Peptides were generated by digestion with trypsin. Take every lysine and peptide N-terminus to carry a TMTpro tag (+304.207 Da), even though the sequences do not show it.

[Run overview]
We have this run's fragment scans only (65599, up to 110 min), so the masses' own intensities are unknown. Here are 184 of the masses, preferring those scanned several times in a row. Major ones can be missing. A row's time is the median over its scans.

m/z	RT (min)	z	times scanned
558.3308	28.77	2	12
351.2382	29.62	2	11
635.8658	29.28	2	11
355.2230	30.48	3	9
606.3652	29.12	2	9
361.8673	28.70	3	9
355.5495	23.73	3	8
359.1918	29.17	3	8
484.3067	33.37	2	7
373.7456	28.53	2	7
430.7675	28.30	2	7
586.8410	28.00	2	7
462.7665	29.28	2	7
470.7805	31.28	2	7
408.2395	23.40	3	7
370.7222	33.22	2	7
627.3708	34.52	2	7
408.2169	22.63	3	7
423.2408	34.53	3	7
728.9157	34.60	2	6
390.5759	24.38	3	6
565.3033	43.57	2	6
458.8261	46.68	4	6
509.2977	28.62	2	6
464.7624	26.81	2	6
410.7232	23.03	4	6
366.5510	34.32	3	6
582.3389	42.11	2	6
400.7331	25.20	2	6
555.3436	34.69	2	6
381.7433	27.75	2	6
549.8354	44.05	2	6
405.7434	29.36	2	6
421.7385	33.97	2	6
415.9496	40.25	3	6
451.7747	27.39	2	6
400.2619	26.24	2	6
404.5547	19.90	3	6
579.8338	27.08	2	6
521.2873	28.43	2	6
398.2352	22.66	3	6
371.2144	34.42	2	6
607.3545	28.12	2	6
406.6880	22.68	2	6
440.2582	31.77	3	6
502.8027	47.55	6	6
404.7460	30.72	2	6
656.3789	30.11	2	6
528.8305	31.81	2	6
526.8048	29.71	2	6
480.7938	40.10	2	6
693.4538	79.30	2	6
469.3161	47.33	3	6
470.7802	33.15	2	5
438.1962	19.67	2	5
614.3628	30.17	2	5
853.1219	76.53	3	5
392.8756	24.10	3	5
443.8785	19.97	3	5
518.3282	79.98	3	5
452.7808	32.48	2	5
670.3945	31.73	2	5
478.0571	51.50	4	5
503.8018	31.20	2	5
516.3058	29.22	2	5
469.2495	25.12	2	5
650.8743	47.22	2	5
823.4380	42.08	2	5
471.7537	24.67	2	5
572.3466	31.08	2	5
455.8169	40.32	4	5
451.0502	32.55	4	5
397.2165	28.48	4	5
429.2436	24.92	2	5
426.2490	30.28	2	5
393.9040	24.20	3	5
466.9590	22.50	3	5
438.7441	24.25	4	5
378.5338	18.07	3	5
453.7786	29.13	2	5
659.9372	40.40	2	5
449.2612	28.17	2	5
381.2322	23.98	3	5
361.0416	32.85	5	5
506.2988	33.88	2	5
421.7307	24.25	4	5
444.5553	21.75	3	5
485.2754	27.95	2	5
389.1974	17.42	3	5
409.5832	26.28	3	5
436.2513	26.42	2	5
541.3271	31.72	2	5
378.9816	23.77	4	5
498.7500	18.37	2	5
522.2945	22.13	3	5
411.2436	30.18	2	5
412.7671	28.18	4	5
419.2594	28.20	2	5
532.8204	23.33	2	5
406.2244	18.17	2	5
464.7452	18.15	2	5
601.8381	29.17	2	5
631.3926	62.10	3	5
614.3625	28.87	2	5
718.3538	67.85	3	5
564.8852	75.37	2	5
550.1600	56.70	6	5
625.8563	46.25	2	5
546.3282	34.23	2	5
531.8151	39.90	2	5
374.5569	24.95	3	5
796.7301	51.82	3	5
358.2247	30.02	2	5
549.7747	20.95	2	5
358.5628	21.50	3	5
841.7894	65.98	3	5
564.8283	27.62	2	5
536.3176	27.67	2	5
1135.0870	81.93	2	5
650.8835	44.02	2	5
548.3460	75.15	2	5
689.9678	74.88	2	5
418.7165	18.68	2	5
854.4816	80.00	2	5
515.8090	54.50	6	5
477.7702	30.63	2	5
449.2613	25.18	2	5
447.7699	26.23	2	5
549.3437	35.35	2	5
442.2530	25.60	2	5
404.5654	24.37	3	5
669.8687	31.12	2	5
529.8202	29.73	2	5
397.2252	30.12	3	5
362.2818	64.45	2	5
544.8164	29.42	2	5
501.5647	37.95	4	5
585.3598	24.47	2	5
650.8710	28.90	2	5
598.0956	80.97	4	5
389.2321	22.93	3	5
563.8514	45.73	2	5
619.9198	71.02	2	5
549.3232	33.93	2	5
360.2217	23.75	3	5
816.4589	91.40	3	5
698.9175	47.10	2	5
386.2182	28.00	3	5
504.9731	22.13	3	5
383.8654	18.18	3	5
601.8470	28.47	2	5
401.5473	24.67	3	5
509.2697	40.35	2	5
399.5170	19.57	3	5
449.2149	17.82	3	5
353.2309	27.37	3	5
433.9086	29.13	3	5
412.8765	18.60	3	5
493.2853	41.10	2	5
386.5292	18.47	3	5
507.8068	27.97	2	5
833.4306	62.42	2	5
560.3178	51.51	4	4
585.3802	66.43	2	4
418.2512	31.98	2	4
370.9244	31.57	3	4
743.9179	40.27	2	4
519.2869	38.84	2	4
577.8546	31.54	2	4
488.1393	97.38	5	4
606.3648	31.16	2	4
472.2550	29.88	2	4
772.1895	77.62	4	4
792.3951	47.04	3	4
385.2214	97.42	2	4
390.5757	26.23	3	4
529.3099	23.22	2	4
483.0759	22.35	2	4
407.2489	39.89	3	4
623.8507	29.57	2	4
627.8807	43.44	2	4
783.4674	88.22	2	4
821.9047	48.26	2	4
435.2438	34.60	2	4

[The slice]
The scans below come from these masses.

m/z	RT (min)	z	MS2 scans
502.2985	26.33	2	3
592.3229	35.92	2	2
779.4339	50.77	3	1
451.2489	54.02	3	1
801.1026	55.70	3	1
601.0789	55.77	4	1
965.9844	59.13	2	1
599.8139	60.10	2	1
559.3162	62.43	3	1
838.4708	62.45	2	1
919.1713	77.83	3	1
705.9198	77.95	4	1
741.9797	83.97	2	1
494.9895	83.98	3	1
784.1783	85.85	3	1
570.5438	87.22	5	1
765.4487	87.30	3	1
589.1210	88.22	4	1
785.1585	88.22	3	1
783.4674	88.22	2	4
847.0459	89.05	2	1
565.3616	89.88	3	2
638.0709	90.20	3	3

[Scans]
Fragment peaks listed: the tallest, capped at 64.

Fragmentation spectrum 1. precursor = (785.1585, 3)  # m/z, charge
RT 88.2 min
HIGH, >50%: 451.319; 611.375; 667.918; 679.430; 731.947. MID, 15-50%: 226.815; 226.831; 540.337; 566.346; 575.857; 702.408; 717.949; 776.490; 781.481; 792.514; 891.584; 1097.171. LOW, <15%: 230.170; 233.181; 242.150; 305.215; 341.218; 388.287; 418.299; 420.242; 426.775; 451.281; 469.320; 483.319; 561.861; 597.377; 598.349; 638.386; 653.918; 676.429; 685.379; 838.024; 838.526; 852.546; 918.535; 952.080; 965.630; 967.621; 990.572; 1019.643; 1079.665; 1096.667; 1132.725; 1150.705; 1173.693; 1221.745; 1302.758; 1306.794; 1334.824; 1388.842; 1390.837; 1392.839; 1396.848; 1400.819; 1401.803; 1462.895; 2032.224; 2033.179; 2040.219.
Best match: DKINAALQVILDK
Est. probability: 0.99
Matched peaks:
731.947 → b8²⁺
611.375 → b6²⁺
667.918 → b7²⁺
679.430 → y3
451.319 → y1
566.346 → y2
792.514 → y4
575.857 → b5²⁺
781.481 → b9²⁺
891.584 → y5
540.337 → b4²⁺
305.215 → intact tag
838.526 → b10²⁺ iso1
1221.745 → b6
1019.643 → y6
838.024 → b10²⁺
1132.725 → y7
483.319 → b3²⁺
420.242 → b1
1079.665 → b4
426.775 → b2²⁺
1334.824 → b7
965.630 → b3
341.218 → internal LQV
1462.895 → b8
1150.705 → b5
952.080 → b12²⁺
852.546 → b2
242.150 → internal LQ
967.621 → y12²⁺
1388.842 → y10

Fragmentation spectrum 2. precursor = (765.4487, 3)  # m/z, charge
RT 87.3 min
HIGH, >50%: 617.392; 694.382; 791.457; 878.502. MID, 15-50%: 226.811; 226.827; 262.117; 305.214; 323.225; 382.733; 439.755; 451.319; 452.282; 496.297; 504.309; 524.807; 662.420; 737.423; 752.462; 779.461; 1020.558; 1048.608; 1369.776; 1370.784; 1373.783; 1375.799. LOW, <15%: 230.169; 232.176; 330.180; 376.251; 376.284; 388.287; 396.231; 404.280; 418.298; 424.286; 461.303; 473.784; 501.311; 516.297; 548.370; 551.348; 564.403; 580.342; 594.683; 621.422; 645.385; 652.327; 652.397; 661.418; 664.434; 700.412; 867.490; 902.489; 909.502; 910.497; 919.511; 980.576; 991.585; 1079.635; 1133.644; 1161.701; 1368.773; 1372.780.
Best match: AAGIFNIGLITQPKDQ
Est. probability: 0.99
Matched peaks:
791.457 → y4
617.392 → b4
878.502 → b6
1048.608 → b8
1020.558 → y6
305.214 → intact tag
504.309 → b3
396.231 → y4²⁺
700.412 → y10-NH3²⁺
645.385 → internal PKD
902.489 → y5-NH3
1161.701 → b9
376.251 → b1
1133.644 → y7
991.585 → b7
919.511 → y5

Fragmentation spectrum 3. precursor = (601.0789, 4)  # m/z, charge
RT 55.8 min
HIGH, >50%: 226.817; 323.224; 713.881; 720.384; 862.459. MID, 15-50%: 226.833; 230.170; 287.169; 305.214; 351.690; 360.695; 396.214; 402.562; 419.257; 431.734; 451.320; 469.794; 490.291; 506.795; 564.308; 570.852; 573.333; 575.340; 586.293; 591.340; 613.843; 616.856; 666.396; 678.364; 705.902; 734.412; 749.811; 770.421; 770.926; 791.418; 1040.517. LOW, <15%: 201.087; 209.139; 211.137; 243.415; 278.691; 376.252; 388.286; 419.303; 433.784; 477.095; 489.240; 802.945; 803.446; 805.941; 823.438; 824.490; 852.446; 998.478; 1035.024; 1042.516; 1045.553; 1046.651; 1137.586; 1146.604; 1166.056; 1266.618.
Best match: NATEAALAEVN(+0.98)NQYKR
Est. probability: 0.85
Could also be: NATEAALAEVNN(+0.98)QYKR [0.10]; NATEAALAEVNNQ(+0.98)YKR [0.05]
The doubt is over which residue is modified.
Matched peaks under the best match:
713.881 → y9²⁺
720.384 → b4
862.459 → b6
678.364 → y8²⁺
613.843 → y7²⁺
506.795 → y5²⁺
564.308 → y6²⁺
791.418 → b5
490.291 → b2
305.214 → intact tag
770.926 → y10²⁺ iso1
573.333 → b3-H2O
770.421 → y10²⁺
419.257 → b1
591.340 → b3
805.941 → y11²⁺

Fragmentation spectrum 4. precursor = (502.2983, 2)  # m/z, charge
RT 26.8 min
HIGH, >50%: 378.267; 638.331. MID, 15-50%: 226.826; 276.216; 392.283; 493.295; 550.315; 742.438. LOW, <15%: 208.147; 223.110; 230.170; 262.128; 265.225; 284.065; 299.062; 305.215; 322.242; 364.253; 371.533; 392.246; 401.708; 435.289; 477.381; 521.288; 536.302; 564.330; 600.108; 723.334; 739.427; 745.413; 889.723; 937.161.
Best match: unidentified

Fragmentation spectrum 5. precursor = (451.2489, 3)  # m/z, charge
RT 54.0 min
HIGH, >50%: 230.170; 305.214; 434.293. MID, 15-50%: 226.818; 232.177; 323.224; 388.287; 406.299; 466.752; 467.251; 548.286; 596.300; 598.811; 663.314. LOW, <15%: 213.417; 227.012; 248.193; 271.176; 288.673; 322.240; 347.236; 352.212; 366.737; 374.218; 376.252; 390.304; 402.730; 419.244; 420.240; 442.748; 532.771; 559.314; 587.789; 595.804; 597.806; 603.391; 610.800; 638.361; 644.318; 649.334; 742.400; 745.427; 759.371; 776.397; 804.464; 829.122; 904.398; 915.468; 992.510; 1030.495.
Best match: DRIDEMLR
Est. probability: 0.99
Matched peaks:
305.214 → intact tag
467.251 → b5²⁺
548.286 → y4
466.752 → y7²⁺
663.314 → y5
402.730 → b4²⁺
776.397 → y6
419.244 → y3
532.771 → b6²⁺
420.240 → b1
559.314 → b2-NH3
271.176 → y2-NH3
288.673 → b2²⁺
759.371 → y6-NH3

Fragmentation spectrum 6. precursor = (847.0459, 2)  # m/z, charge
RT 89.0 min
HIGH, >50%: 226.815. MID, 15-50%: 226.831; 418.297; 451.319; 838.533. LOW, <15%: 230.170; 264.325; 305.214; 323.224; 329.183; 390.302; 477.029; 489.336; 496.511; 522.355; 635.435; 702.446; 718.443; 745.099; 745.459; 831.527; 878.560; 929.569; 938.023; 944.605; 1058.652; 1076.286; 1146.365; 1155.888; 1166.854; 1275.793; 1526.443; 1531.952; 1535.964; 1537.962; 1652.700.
Best match: IAQTLLNLAK
Est. probability: 0.99
Matched peaks:
418.297 → b1
451.319 → y1
838.533 → parent-NH3²⁺
1058.652 → b7
390.302 → a1
305.214 → intact tag
522.355 → y2
831.527 → b5
718.443 → b4
635.435 → y3
944.605 → b6
1275.793 → y9
489.336 → b2

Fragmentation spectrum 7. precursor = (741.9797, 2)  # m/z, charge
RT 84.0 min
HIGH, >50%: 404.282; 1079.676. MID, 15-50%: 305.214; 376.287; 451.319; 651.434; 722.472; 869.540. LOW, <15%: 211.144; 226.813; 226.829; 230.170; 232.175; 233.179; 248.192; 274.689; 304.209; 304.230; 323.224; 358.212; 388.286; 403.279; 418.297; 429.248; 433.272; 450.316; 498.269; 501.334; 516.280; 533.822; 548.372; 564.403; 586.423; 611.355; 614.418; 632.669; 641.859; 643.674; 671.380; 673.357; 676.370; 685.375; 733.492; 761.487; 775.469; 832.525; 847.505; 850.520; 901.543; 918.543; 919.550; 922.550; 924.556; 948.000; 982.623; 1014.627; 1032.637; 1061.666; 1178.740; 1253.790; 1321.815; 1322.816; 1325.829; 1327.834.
Best match: VPIFASIK
Est. probability: 0.99
Matched peaks:
404.282 → b1
1079.676 → y7
376.287 → a1
451.319 → y1
305.214 → intact tag
651.434 → y3
869.540 → y5
722.472 → y4
564.403 → y2
614.418 → b3
919.550 → b6
761.487 → b4
832.525 → b5
429.248 → internal PIFA
516.280 → internal PIFAS
358.212 → internal PIF
211.144 → internal PI
586.423 → a3
1061.666 → y7-H2O
1032.637 → b7
982.623 → y6
501.334 → b2
901.543 → b6-H2O
1014.627 → b7-H2O
733.492 → a4

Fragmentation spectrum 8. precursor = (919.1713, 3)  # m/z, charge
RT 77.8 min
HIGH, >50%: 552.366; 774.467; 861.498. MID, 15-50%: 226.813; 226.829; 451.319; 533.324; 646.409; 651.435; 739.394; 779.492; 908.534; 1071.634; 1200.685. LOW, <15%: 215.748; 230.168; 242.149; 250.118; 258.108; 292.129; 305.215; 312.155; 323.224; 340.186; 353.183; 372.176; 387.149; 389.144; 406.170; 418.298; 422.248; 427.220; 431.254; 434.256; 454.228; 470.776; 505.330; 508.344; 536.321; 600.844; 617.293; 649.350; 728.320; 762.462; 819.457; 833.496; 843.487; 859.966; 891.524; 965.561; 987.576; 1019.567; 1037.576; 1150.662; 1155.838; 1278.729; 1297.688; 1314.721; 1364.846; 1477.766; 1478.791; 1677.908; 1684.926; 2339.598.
Best match: EVIQSPLENYQLEEQVTK
Est. probability: 0.99
Matched peaks:
552.366 → y2
861.498 → b5
774.467 → b4
451.319 → y1
646.409 → b3
651.435 → y3
533.324 → b2
908.534 → y5
779.492 → y4
1071.634 → b7
1200.685 → b8
434.256 → b1
843.487 → b5-H2O
1037.576 → y6
1150.662 → y7
340.186 → internal PLE
454.228 → internal PLEN
1314.721 → b9
427.220 → internal SPLE
305.215 → intact tag
617.293 → internal PLENY
258.108 → internal EQ
762.462 → y4-NH3
406.170 → internal NYQ
292.129 → internal YQ
372.176 → internal LEE
1297.688 → b9-NH3
505.330 → a2
387.149 → internal EEQ
1278.729 → y8
242.149 → internal IQ
1019.567 → y6-H2O

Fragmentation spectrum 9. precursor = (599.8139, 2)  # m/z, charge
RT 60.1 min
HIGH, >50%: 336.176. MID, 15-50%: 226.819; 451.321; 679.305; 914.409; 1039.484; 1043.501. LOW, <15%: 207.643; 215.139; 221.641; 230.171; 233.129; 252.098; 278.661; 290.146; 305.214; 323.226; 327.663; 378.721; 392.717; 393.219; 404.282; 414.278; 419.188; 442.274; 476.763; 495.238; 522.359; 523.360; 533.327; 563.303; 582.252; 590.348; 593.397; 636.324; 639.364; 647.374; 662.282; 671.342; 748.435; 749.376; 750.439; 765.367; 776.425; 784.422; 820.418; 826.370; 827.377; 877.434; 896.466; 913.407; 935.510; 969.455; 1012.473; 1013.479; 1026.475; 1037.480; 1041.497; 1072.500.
Best match: EEWAGFR
Est. probability: 0.75
Matched peaks:
305.214 → intact tag
636.324 → y5
765.367 → y6
877.434 → b5
563.303 → b2
820.418 → b4
749.376 → b3
Likely co-fragmented peptide: HNDLVSFPYEDR, charge 3, m/z 599.30; its peaks: y2 290.146, y3 419.188, y4 582.252, b3 671.342, y5 679.305, b4 784.422, y6 826.370, y7 913.407, y8 1012.473

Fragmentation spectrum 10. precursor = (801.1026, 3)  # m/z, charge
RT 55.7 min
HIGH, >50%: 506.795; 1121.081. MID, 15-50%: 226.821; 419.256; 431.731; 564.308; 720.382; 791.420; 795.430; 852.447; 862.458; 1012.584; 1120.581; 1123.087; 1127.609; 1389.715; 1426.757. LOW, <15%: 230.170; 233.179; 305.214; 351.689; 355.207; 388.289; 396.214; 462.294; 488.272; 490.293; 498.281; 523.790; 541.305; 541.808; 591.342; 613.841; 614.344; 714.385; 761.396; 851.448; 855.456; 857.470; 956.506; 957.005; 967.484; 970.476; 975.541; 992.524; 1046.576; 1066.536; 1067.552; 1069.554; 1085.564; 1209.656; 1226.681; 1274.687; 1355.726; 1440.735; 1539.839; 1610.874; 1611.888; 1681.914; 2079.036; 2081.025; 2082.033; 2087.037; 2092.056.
The same neutral mass as scan 3, at another charge and at about the same time. Recurring here: that scan's b2, b3, b4, b5, b6, y5²⁺, y6²⁺ and y7²⁺.
Best match: NATEAALAEVN(+0.98)NQYKR
Est. probability: 0.99
Matched peaks:
506.795 → y5²⁺
862.458 → b6
564.308 → y6²⁺
1012.584 → y5
1127.609 → y6
720.382 → b4
791.420 → b5
1389.715 → b11
1426.757 → y9
419.256 → b1
795.430 → parent-NH3³⁺
490.293 → b2
975.541 → b7
1046.576 → b8
614.344 → y7²⁺ iso1
613.841 → y7²⁺
1226.681 → y7
591.342 → b3
1355.726 → y8
1539.839 → y10
957.005 → y14²⁺ iso1
305.214 → intact tag
1611.888 → y11 iso1
1274.687 → b10
1681.914 → y12
498.281 → y5-NH3²⁺
1610.874 → y11
462.294 → a2
956.506 → y14²⁺
1209.656 → y7-NH3

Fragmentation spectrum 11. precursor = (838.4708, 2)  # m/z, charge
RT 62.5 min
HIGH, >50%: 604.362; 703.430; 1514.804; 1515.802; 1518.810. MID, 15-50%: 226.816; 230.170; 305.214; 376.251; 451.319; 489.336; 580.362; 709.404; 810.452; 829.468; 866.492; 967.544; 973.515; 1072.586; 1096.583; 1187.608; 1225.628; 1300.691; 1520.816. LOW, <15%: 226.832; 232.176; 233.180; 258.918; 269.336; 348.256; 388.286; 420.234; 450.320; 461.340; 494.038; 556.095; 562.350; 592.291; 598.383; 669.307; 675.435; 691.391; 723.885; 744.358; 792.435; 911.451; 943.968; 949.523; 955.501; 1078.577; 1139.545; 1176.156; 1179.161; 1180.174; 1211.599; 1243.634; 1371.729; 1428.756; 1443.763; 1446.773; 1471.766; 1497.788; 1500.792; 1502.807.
Best match: ALDVYTEEK
Est. probability: 0.99
Matched peaks:
604.362 → b3
703.430 → b4
376.251 → b1
810.452 → y4
973.515 → y5
866.492 → b5
451.319 → y1
1072.586 → y6
580.362 → y2
489.336 → b2
709.404 → y3
305.214 → intact tag
1300.691 → y8
1096.583 → b7
967.544 → b6
1225.628 → b8
1187.608 → y7
829.468 → parent-H2O²⁺
348.256 → a1
675.435 → a4
949.523 → b6-H2O
1078.577 → b7-H2O
792.435 → y4-H2O
461.340 → a2
562.350 → y2-H2O
955.501 → y5-H2O
691.391 → y3-H2O

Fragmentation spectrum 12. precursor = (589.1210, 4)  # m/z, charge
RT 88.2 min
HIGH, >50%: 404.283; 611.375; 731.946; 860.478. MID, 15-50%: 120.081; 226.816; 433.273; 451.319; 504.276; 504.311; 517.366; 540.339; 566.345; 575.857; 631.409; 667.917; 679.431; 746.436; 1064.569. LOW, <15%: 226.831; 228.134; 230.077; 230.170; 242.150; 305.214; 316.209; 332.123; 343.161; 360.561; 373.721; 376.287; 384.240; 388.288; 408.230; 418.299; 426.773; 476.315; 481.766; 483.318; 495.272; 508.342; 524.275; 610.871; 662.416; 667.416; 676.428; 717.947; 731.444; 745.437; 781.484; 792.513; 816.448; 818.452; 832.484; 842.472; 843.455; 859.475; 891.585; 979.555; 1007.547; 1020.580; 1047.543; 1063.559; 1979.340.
The same neutral mass as scan 1, at another charge and at about the same time. Recurring here: that scan's b7²⁺, b8²⁺, b9²⁺, y1, y2, y3, y4 and y5.
Best match: DKINAALQVILDK
Est. probability: 0.99
Matched peaks:
611.375 → b6²⁺
731.946 → b8²⁺
575.857 → b5²⁺
667.917 → b7²⁺
566.345 → y2
679.431 → y3
451.319 → y1
540.339 → b4²⁺
792.513 → y4
426.773 → b2²⁺
483.318 → b3²⁺
781.484 → b9²⁺
305.214 → intact tag
891.585 → y5

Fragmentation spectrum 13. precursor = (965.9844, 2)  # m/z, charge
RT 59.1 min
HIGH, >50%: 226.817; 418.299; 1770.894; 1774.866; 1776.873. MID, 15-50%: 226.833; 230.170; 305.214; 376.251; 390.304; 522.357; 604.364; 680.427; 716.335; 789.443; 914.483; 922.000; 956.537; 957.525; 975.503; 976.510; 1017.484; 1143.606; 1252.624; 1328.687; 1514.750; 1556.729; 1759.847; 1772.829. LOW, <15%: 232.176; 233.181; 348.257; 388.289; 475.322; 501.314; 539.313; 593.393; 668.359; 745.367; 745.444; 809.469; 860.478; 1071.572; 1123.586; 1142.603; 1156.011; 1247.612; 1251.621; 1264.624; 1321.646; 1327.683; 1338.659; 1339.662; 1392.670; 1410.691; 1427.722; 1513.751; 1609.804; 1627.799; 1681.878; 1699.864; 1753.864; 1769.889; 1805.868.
Best match: AYEAYDFHEVVQR
Est. probability: 0.90
Matched peaks:
914.483 → y7
305.214 → intact tag
376.251 → b1
1017.484 → b6
668.359 → b3
501.314 → y4
539.313 → b2
348.257 → a1

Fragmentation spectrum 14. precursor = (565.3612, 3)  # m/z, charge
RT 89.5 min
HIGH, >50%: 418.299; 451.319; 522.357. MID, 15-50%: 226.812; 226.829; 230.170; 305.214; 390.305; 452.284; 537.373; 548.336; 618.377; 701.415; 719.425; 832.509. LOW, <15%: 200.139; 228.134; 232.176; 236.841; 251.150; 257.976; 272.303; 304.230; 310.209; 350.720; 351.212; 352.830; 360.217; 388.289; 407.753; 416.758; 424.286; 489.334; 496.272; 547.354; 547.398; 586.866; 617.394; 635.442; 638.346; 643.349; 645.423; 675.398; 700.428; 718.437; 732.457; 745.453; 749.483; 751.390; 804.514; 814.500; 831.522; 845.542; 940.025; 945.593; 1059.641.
Against scan 6, the neutral mass is about 0.98 Da heavier. The peaks in common include that scan's b1, b2, y1, y2 and y3. Moved by the same mass: that scan's b4 to 719.425, b5 to 832.509, b6 to 945.593, b7 to 1059.641.
Best match: IAQ(+0.98)TLLNLAK
Est. probability: 0.99
Matched peaks:
418.299 → b1
451.319 → y1
522.357 → y2
719.425 → b4
832.509 → b5
701.415 → b4-H2O
305.214 → intact tag
618.377 → b3
390.305 → a1
749.483 → y4
489.334 → b2
814.500 → b5-H2O
635.442 → y3
228.134 → internal LN
945.593 → b6
200.139 → internal LN-CO
732.457 → y4-NH3
845.542 → y5-NH3
1059.641 → b7
804.514 → a5

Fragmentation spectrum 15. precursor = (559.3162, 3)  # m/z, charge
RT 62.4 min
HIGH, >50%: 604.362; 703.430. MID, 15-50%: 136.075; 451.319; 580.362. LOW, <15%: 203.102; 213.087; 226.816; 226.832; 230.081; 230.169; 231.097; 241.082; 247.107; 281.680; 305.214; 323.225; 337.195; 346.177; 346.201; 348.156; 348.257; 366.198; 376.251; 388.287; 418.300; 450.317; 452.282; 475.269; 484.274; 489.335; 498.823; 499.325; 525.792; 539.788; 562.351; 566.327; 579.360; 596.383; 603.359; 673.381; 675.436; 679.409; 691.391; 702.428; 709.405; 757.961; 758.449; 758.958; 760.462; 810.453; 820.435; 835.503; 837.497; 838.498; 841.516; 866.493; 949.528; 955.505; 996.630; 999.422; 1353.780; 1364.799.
Same neutral mass as scan 11, at another charge and at about the same time. Shared peaks include scan 11's b2, b3, b4, b5, y1, y2, y3 and y4.
Best match: ALDVYTEEK
Est. probability: 0.99
Matched peaks:
604.362 → b3
703.430 → b4
451.319 → y1
136.075 → Imm-Y
580.362 → y2
709.405 → y3
866.493 → b5
810.453 → y4
376.251 → b1
489.335 → b2
562.351 → y2-H2O
305.214 → intact tag
675.436 → a4
203.102 → internal TE-CO
231.097 → internal TE
691.391 → y3-H2O
949.528 → b6-H2O
281.680 → y2-H2O²⁺
838.498 → a5
213.087 → internal TE-H2O
955.505 → y5-H2O
348.257 → a1
346.201 → y3-H2O²⁺

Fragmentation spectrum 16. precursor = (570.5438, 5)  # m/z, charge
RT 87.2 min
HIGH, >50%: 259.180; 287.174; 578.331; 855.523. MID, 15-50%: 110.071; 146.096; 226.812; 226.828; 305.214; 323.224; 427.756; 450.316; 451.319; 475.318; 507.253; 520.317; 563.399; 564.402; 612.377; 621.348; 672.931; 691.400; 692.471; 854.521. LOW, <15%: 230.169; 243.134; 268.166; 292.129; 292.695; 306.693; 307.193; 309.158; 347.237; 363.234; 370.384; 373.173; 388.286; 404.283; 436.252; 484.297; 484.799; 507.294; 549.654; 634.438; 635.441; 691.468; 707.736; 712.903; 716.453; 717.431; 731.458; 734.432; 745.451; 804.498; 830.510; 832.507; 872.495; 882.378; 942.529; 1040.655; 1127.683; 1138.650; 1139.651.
Best match: unidentified
Part of the spectrum fits: LGHIELATPVAHIWFLR, charge 4, m/z 570.09; its peaks: b2 475.318, b3 612.377, y4 621.348, y5 734.432, y7 942.529, y9 1138.650

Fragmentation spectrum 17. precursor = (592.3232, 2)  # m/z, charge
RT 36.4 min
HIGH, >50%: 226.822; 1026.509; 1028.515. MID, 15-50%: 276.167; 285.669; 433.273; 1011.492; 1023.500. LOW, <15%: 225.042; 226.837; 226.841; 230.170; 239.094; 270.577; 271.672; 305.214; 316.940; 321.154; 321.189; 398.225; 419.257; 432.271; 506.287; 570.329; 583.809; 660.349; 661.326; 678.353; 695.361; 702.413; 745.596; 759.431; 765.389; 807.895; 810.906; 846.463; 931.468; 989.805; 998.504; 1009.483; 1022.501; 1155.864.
Best match: NSPVGSYR
Est. probability: 0.85
Matched peaks:
678.353 → y6
506.287 → b2
305.214 → intact tag
583.809 → parent-NH3²⁺
765.389 → y7
419.257 → b1
759.431 → b5
702.413 → b4
846.463 → b6
321.154 → y2-NH3
661.326 → y6-NH3
660.349 → y6-H2O

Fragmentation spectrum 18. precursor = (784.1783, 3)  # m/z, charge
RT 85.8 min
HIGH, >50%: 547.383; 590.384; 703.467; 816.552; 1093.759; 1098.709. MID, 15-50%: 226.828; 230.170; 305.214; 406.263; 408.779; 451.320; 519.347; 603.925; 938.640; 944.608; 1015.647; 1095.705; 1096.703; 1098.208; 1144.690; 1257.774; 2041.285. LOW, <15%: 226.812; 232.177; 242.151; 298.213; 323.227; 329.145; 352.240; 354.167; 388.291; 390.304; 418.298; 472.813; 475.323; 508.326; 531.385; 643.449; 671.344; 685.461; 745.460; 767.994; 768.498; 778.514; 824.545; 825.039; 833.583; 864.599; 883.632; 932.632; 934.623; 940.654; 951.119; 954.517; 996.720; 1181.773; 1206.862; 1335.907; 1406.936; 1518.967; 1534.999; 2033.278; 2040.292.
Best match: TLALLQAELPLKK
Est. probability: 0.99
Matched peaks:
703.467 → b4
1093.759 → y4
547.383 → y4²⁺
590.384 → b3
816.552 → b5
451.320 → y1
1144.690 → b8
406.263 → b1
944.608 → b6
519.347 → b2
305.214 → intact tag
1257.774 → b9
1015.647 → b7
603.925 → y5²⁺
242.151 → internal LQ
1406.936 → y7
685.461 → b4-H2O
643.449 → internal PLK
768.498 → y8²⁺ iso1
767.994 → y8²⁺
329.145 → internal QAE
298.213 → internal LAL

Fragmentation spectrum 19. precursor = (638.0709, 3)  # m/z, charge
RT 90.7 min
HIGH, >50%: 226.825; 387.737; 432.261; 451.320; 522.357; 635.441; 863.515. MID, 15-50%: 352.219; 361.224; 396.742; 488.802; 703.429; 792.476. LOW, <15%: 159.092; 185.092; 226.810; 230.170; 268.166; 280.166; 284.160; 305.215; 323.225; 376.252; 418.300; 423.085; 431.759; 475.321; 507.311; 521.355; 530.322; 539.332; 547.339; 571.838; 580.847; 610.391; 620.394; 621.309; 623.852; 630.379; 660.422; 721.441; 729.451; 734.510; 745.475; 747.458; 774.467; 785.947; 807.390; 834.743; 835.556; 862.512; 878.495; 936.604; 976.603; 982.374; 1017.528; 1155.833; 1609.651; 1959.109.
Best match: TTLTAAITTVLAK
Est. probability: 0.99
Matched peaks:
863.515 → b6
522.357 → y2
635.441 → y3
451.320 → y1
792.476 → b5
703.429 → b4-H2O
721.441 → b4
976.603 → b7
734.510 → y4
620.394 → b3
835.556 → y5
305.215 → intact tag
507.311 → b2
936.604 → y6
774.467 → b5-H2O

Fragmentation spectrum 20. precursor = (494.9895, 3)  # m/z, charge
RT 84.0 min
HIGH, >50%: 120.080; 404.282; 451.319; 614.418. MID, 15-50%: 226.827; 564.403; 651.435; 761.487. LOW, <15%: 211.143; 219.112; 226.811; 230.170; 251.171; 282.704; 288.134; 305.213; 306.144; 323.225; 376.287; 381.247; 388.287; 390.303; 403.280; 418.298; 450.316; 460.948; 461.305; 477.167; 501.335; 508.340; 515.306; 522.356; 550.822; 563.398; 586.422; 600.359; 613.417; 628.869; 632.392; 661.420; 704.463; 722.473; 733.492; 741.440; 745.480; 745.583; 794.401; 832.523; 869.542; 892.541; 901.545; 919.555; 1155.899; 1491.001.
Same neutral mass as scan 7, at another charge and at about the same time. Shared peaks include scan 7's b4, b5, b6, y1, y2, y3, y4 and y5.
Best match: VPIFASIK
Est. probability: 0.99
Matched peaks:
614.418 → b3
404.282 → b1
451.319 → y1
120.080 → Imm-F
651.435 → y3
564.403 → y2
761.487 → b4
722.473 → y4
305.213 → intact tag
376.287 → a1
586.422 → a3
901.545 → b6-H2O
288.134 → internal FAS-H2O
501.335 → b2
219.112 → internal FA
919.555 → b6
733.492 → a4
704.463 → y4-H2O
832.523 → b5
869.542 → y5
282.704 → y2²⁺
306.144 → internal FAS
211.143 → internal PI

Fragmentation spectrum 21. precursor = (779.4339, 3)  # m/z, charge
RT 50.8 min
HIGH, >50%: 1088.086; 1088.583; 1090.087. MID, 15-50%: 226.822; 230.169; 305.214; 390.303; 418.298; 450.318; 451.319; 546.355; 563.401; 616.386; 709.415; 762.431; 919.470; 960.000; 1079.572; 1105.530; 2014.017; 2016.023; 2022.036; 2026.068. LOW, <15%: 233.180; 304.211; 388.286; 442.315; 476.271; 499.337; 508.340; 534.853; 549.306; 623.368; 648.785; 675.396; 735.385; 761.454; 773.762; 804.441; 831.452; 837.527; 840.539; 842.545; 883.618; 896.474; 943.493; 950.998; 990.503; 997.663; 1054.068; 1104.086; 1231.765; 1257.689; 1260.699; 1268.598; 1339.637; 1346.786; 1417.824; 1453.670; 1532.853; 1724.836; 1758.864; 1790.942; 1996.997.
Best match: IQEEDADYANKK
Est. probability: 0.99
Matched peaks:
1105.530 → b7
418.298 → b1
451.319 → y1
616.386 → y5²⁺
305.214 → intact tag
919.470 → b5
709.415 → y7²⁺
960.000 → y11²⁺
390.303 → a1
546.355 → b2
773.762 → parent-NH3³⁺
675.396 → b3
804.441 → b4
1231.765 → y5
943.493 → b11²⁺
997.663 → y3
1339.637 → b9
442.315 → y2²⁺
1268.598 → b8
499.337 → y3²⁺
831.452 → y9²⁺
883.618 → y2
950.998 → y11-H2O²⁺
1453.670 → b10
534.853 → y4²⁺
1417.824 → y7
990.503 → b6
1346.786 → y6
1532.853 → y8
1790.942 → y10

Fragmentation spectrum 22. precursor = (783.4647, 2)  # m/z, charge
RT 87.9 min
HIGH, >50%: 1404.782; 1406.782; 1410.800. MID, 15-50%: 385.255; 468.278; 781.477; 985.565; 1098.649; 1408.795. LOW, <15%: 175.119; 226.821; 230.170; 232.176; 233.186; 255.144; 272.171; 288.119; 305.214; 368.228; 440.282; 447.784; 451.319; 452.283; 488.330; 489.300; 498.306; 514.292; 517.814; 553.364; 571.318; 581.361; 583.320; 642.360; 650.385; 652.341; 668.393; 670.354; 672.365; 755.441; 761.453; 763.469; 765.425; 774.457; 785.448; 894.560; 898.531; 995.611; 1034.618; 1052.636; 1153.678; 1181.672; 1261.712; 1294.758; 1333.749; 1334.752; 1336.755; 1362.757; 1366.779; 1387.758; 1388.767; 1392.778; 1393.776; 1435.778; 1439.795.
Best match: YLSLLTGELPR
Est. probability: 0.99
Matched peaks:
1098.649 → y10
468.278 → b1
385.255 → y3
985.565 → y9
781.477 → b4
1181.672 → b8
255.144 → y2-NH3
894.560 → b5
272.171 → y2
668.393 → b3
581.361 → b2
440.282 → a1
785.448 → y7
672.365 → y6
898.531 → y8
1294.758 → b9
305.214 → intact tag
995.611 → b6
774.457 → parent-H2O²⁺
175.119 → y1
571.318 → y5
650.385 → b3-H2O
1052.636 → b7
368.228 → y3-NH3
288.119 → internal TGE
763.469 → b4-H2O
553.364 → a2
1034.618 → b7-H2O
1153.678 → a8
514.292 → y4

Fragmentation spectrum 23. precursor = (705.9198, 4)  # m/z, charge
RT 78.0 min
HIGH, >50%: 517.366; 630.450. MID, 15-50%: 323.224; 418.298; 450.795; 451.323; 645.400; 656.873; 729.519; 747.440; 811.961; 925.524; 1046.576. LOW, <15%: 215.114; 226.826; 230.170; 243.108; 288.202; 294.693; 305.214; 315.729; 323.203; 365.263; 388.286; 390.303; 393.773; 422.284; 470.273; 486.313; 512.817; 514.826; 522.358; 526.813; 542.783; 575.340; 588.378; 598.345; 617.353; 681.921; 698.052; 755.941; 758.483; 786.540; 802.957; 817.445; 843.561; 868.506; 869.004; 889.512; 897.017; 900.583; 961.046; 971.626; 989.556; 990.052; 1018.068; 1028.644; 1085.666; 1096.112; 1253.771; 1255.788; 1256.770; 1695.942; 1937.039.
Best match: no confident match

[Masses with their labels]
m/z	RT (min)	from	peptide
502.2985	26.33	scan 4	no label
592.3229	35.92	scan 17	NSPVGSYR
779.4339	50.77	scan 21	IQEEDADYANKK
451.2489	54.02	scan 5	DRIDEMLR
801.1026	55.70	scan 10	NATEAALAEVN(+0.98)NQYKR
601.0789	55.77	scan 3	NATEAALAEVN(+0.98)NQYKR (site uncertain)
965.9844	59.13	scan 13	AYEAYDFHEVVQR
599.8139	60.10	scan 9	EEWAGFR (uncertain)
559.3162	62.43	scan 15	ALDVYTEEK
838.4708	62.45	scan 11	ALDVYTEEK
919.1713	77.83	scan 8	EVIQSPLENYQLEEQVTK
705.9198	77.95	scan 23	no label
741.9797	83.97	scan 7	VPIFASIK
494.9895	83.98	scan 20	VPIFASIK
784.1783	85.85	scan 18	TLALLQAELPLKK
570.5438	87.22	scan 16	no label
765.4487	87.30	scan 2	AAGIFNIGLITQPKDQ
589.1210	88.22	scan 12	DKINAALQVILDK
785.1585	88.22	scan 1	DKINAALQVILDK
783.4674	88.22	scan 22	YLSLLTGELPR
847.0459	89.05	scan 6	IAQTLLNLAK
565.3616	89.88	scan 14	IAQ(+0.98)TLLNLAK
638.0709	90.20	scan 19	TTLTAAITTVLAK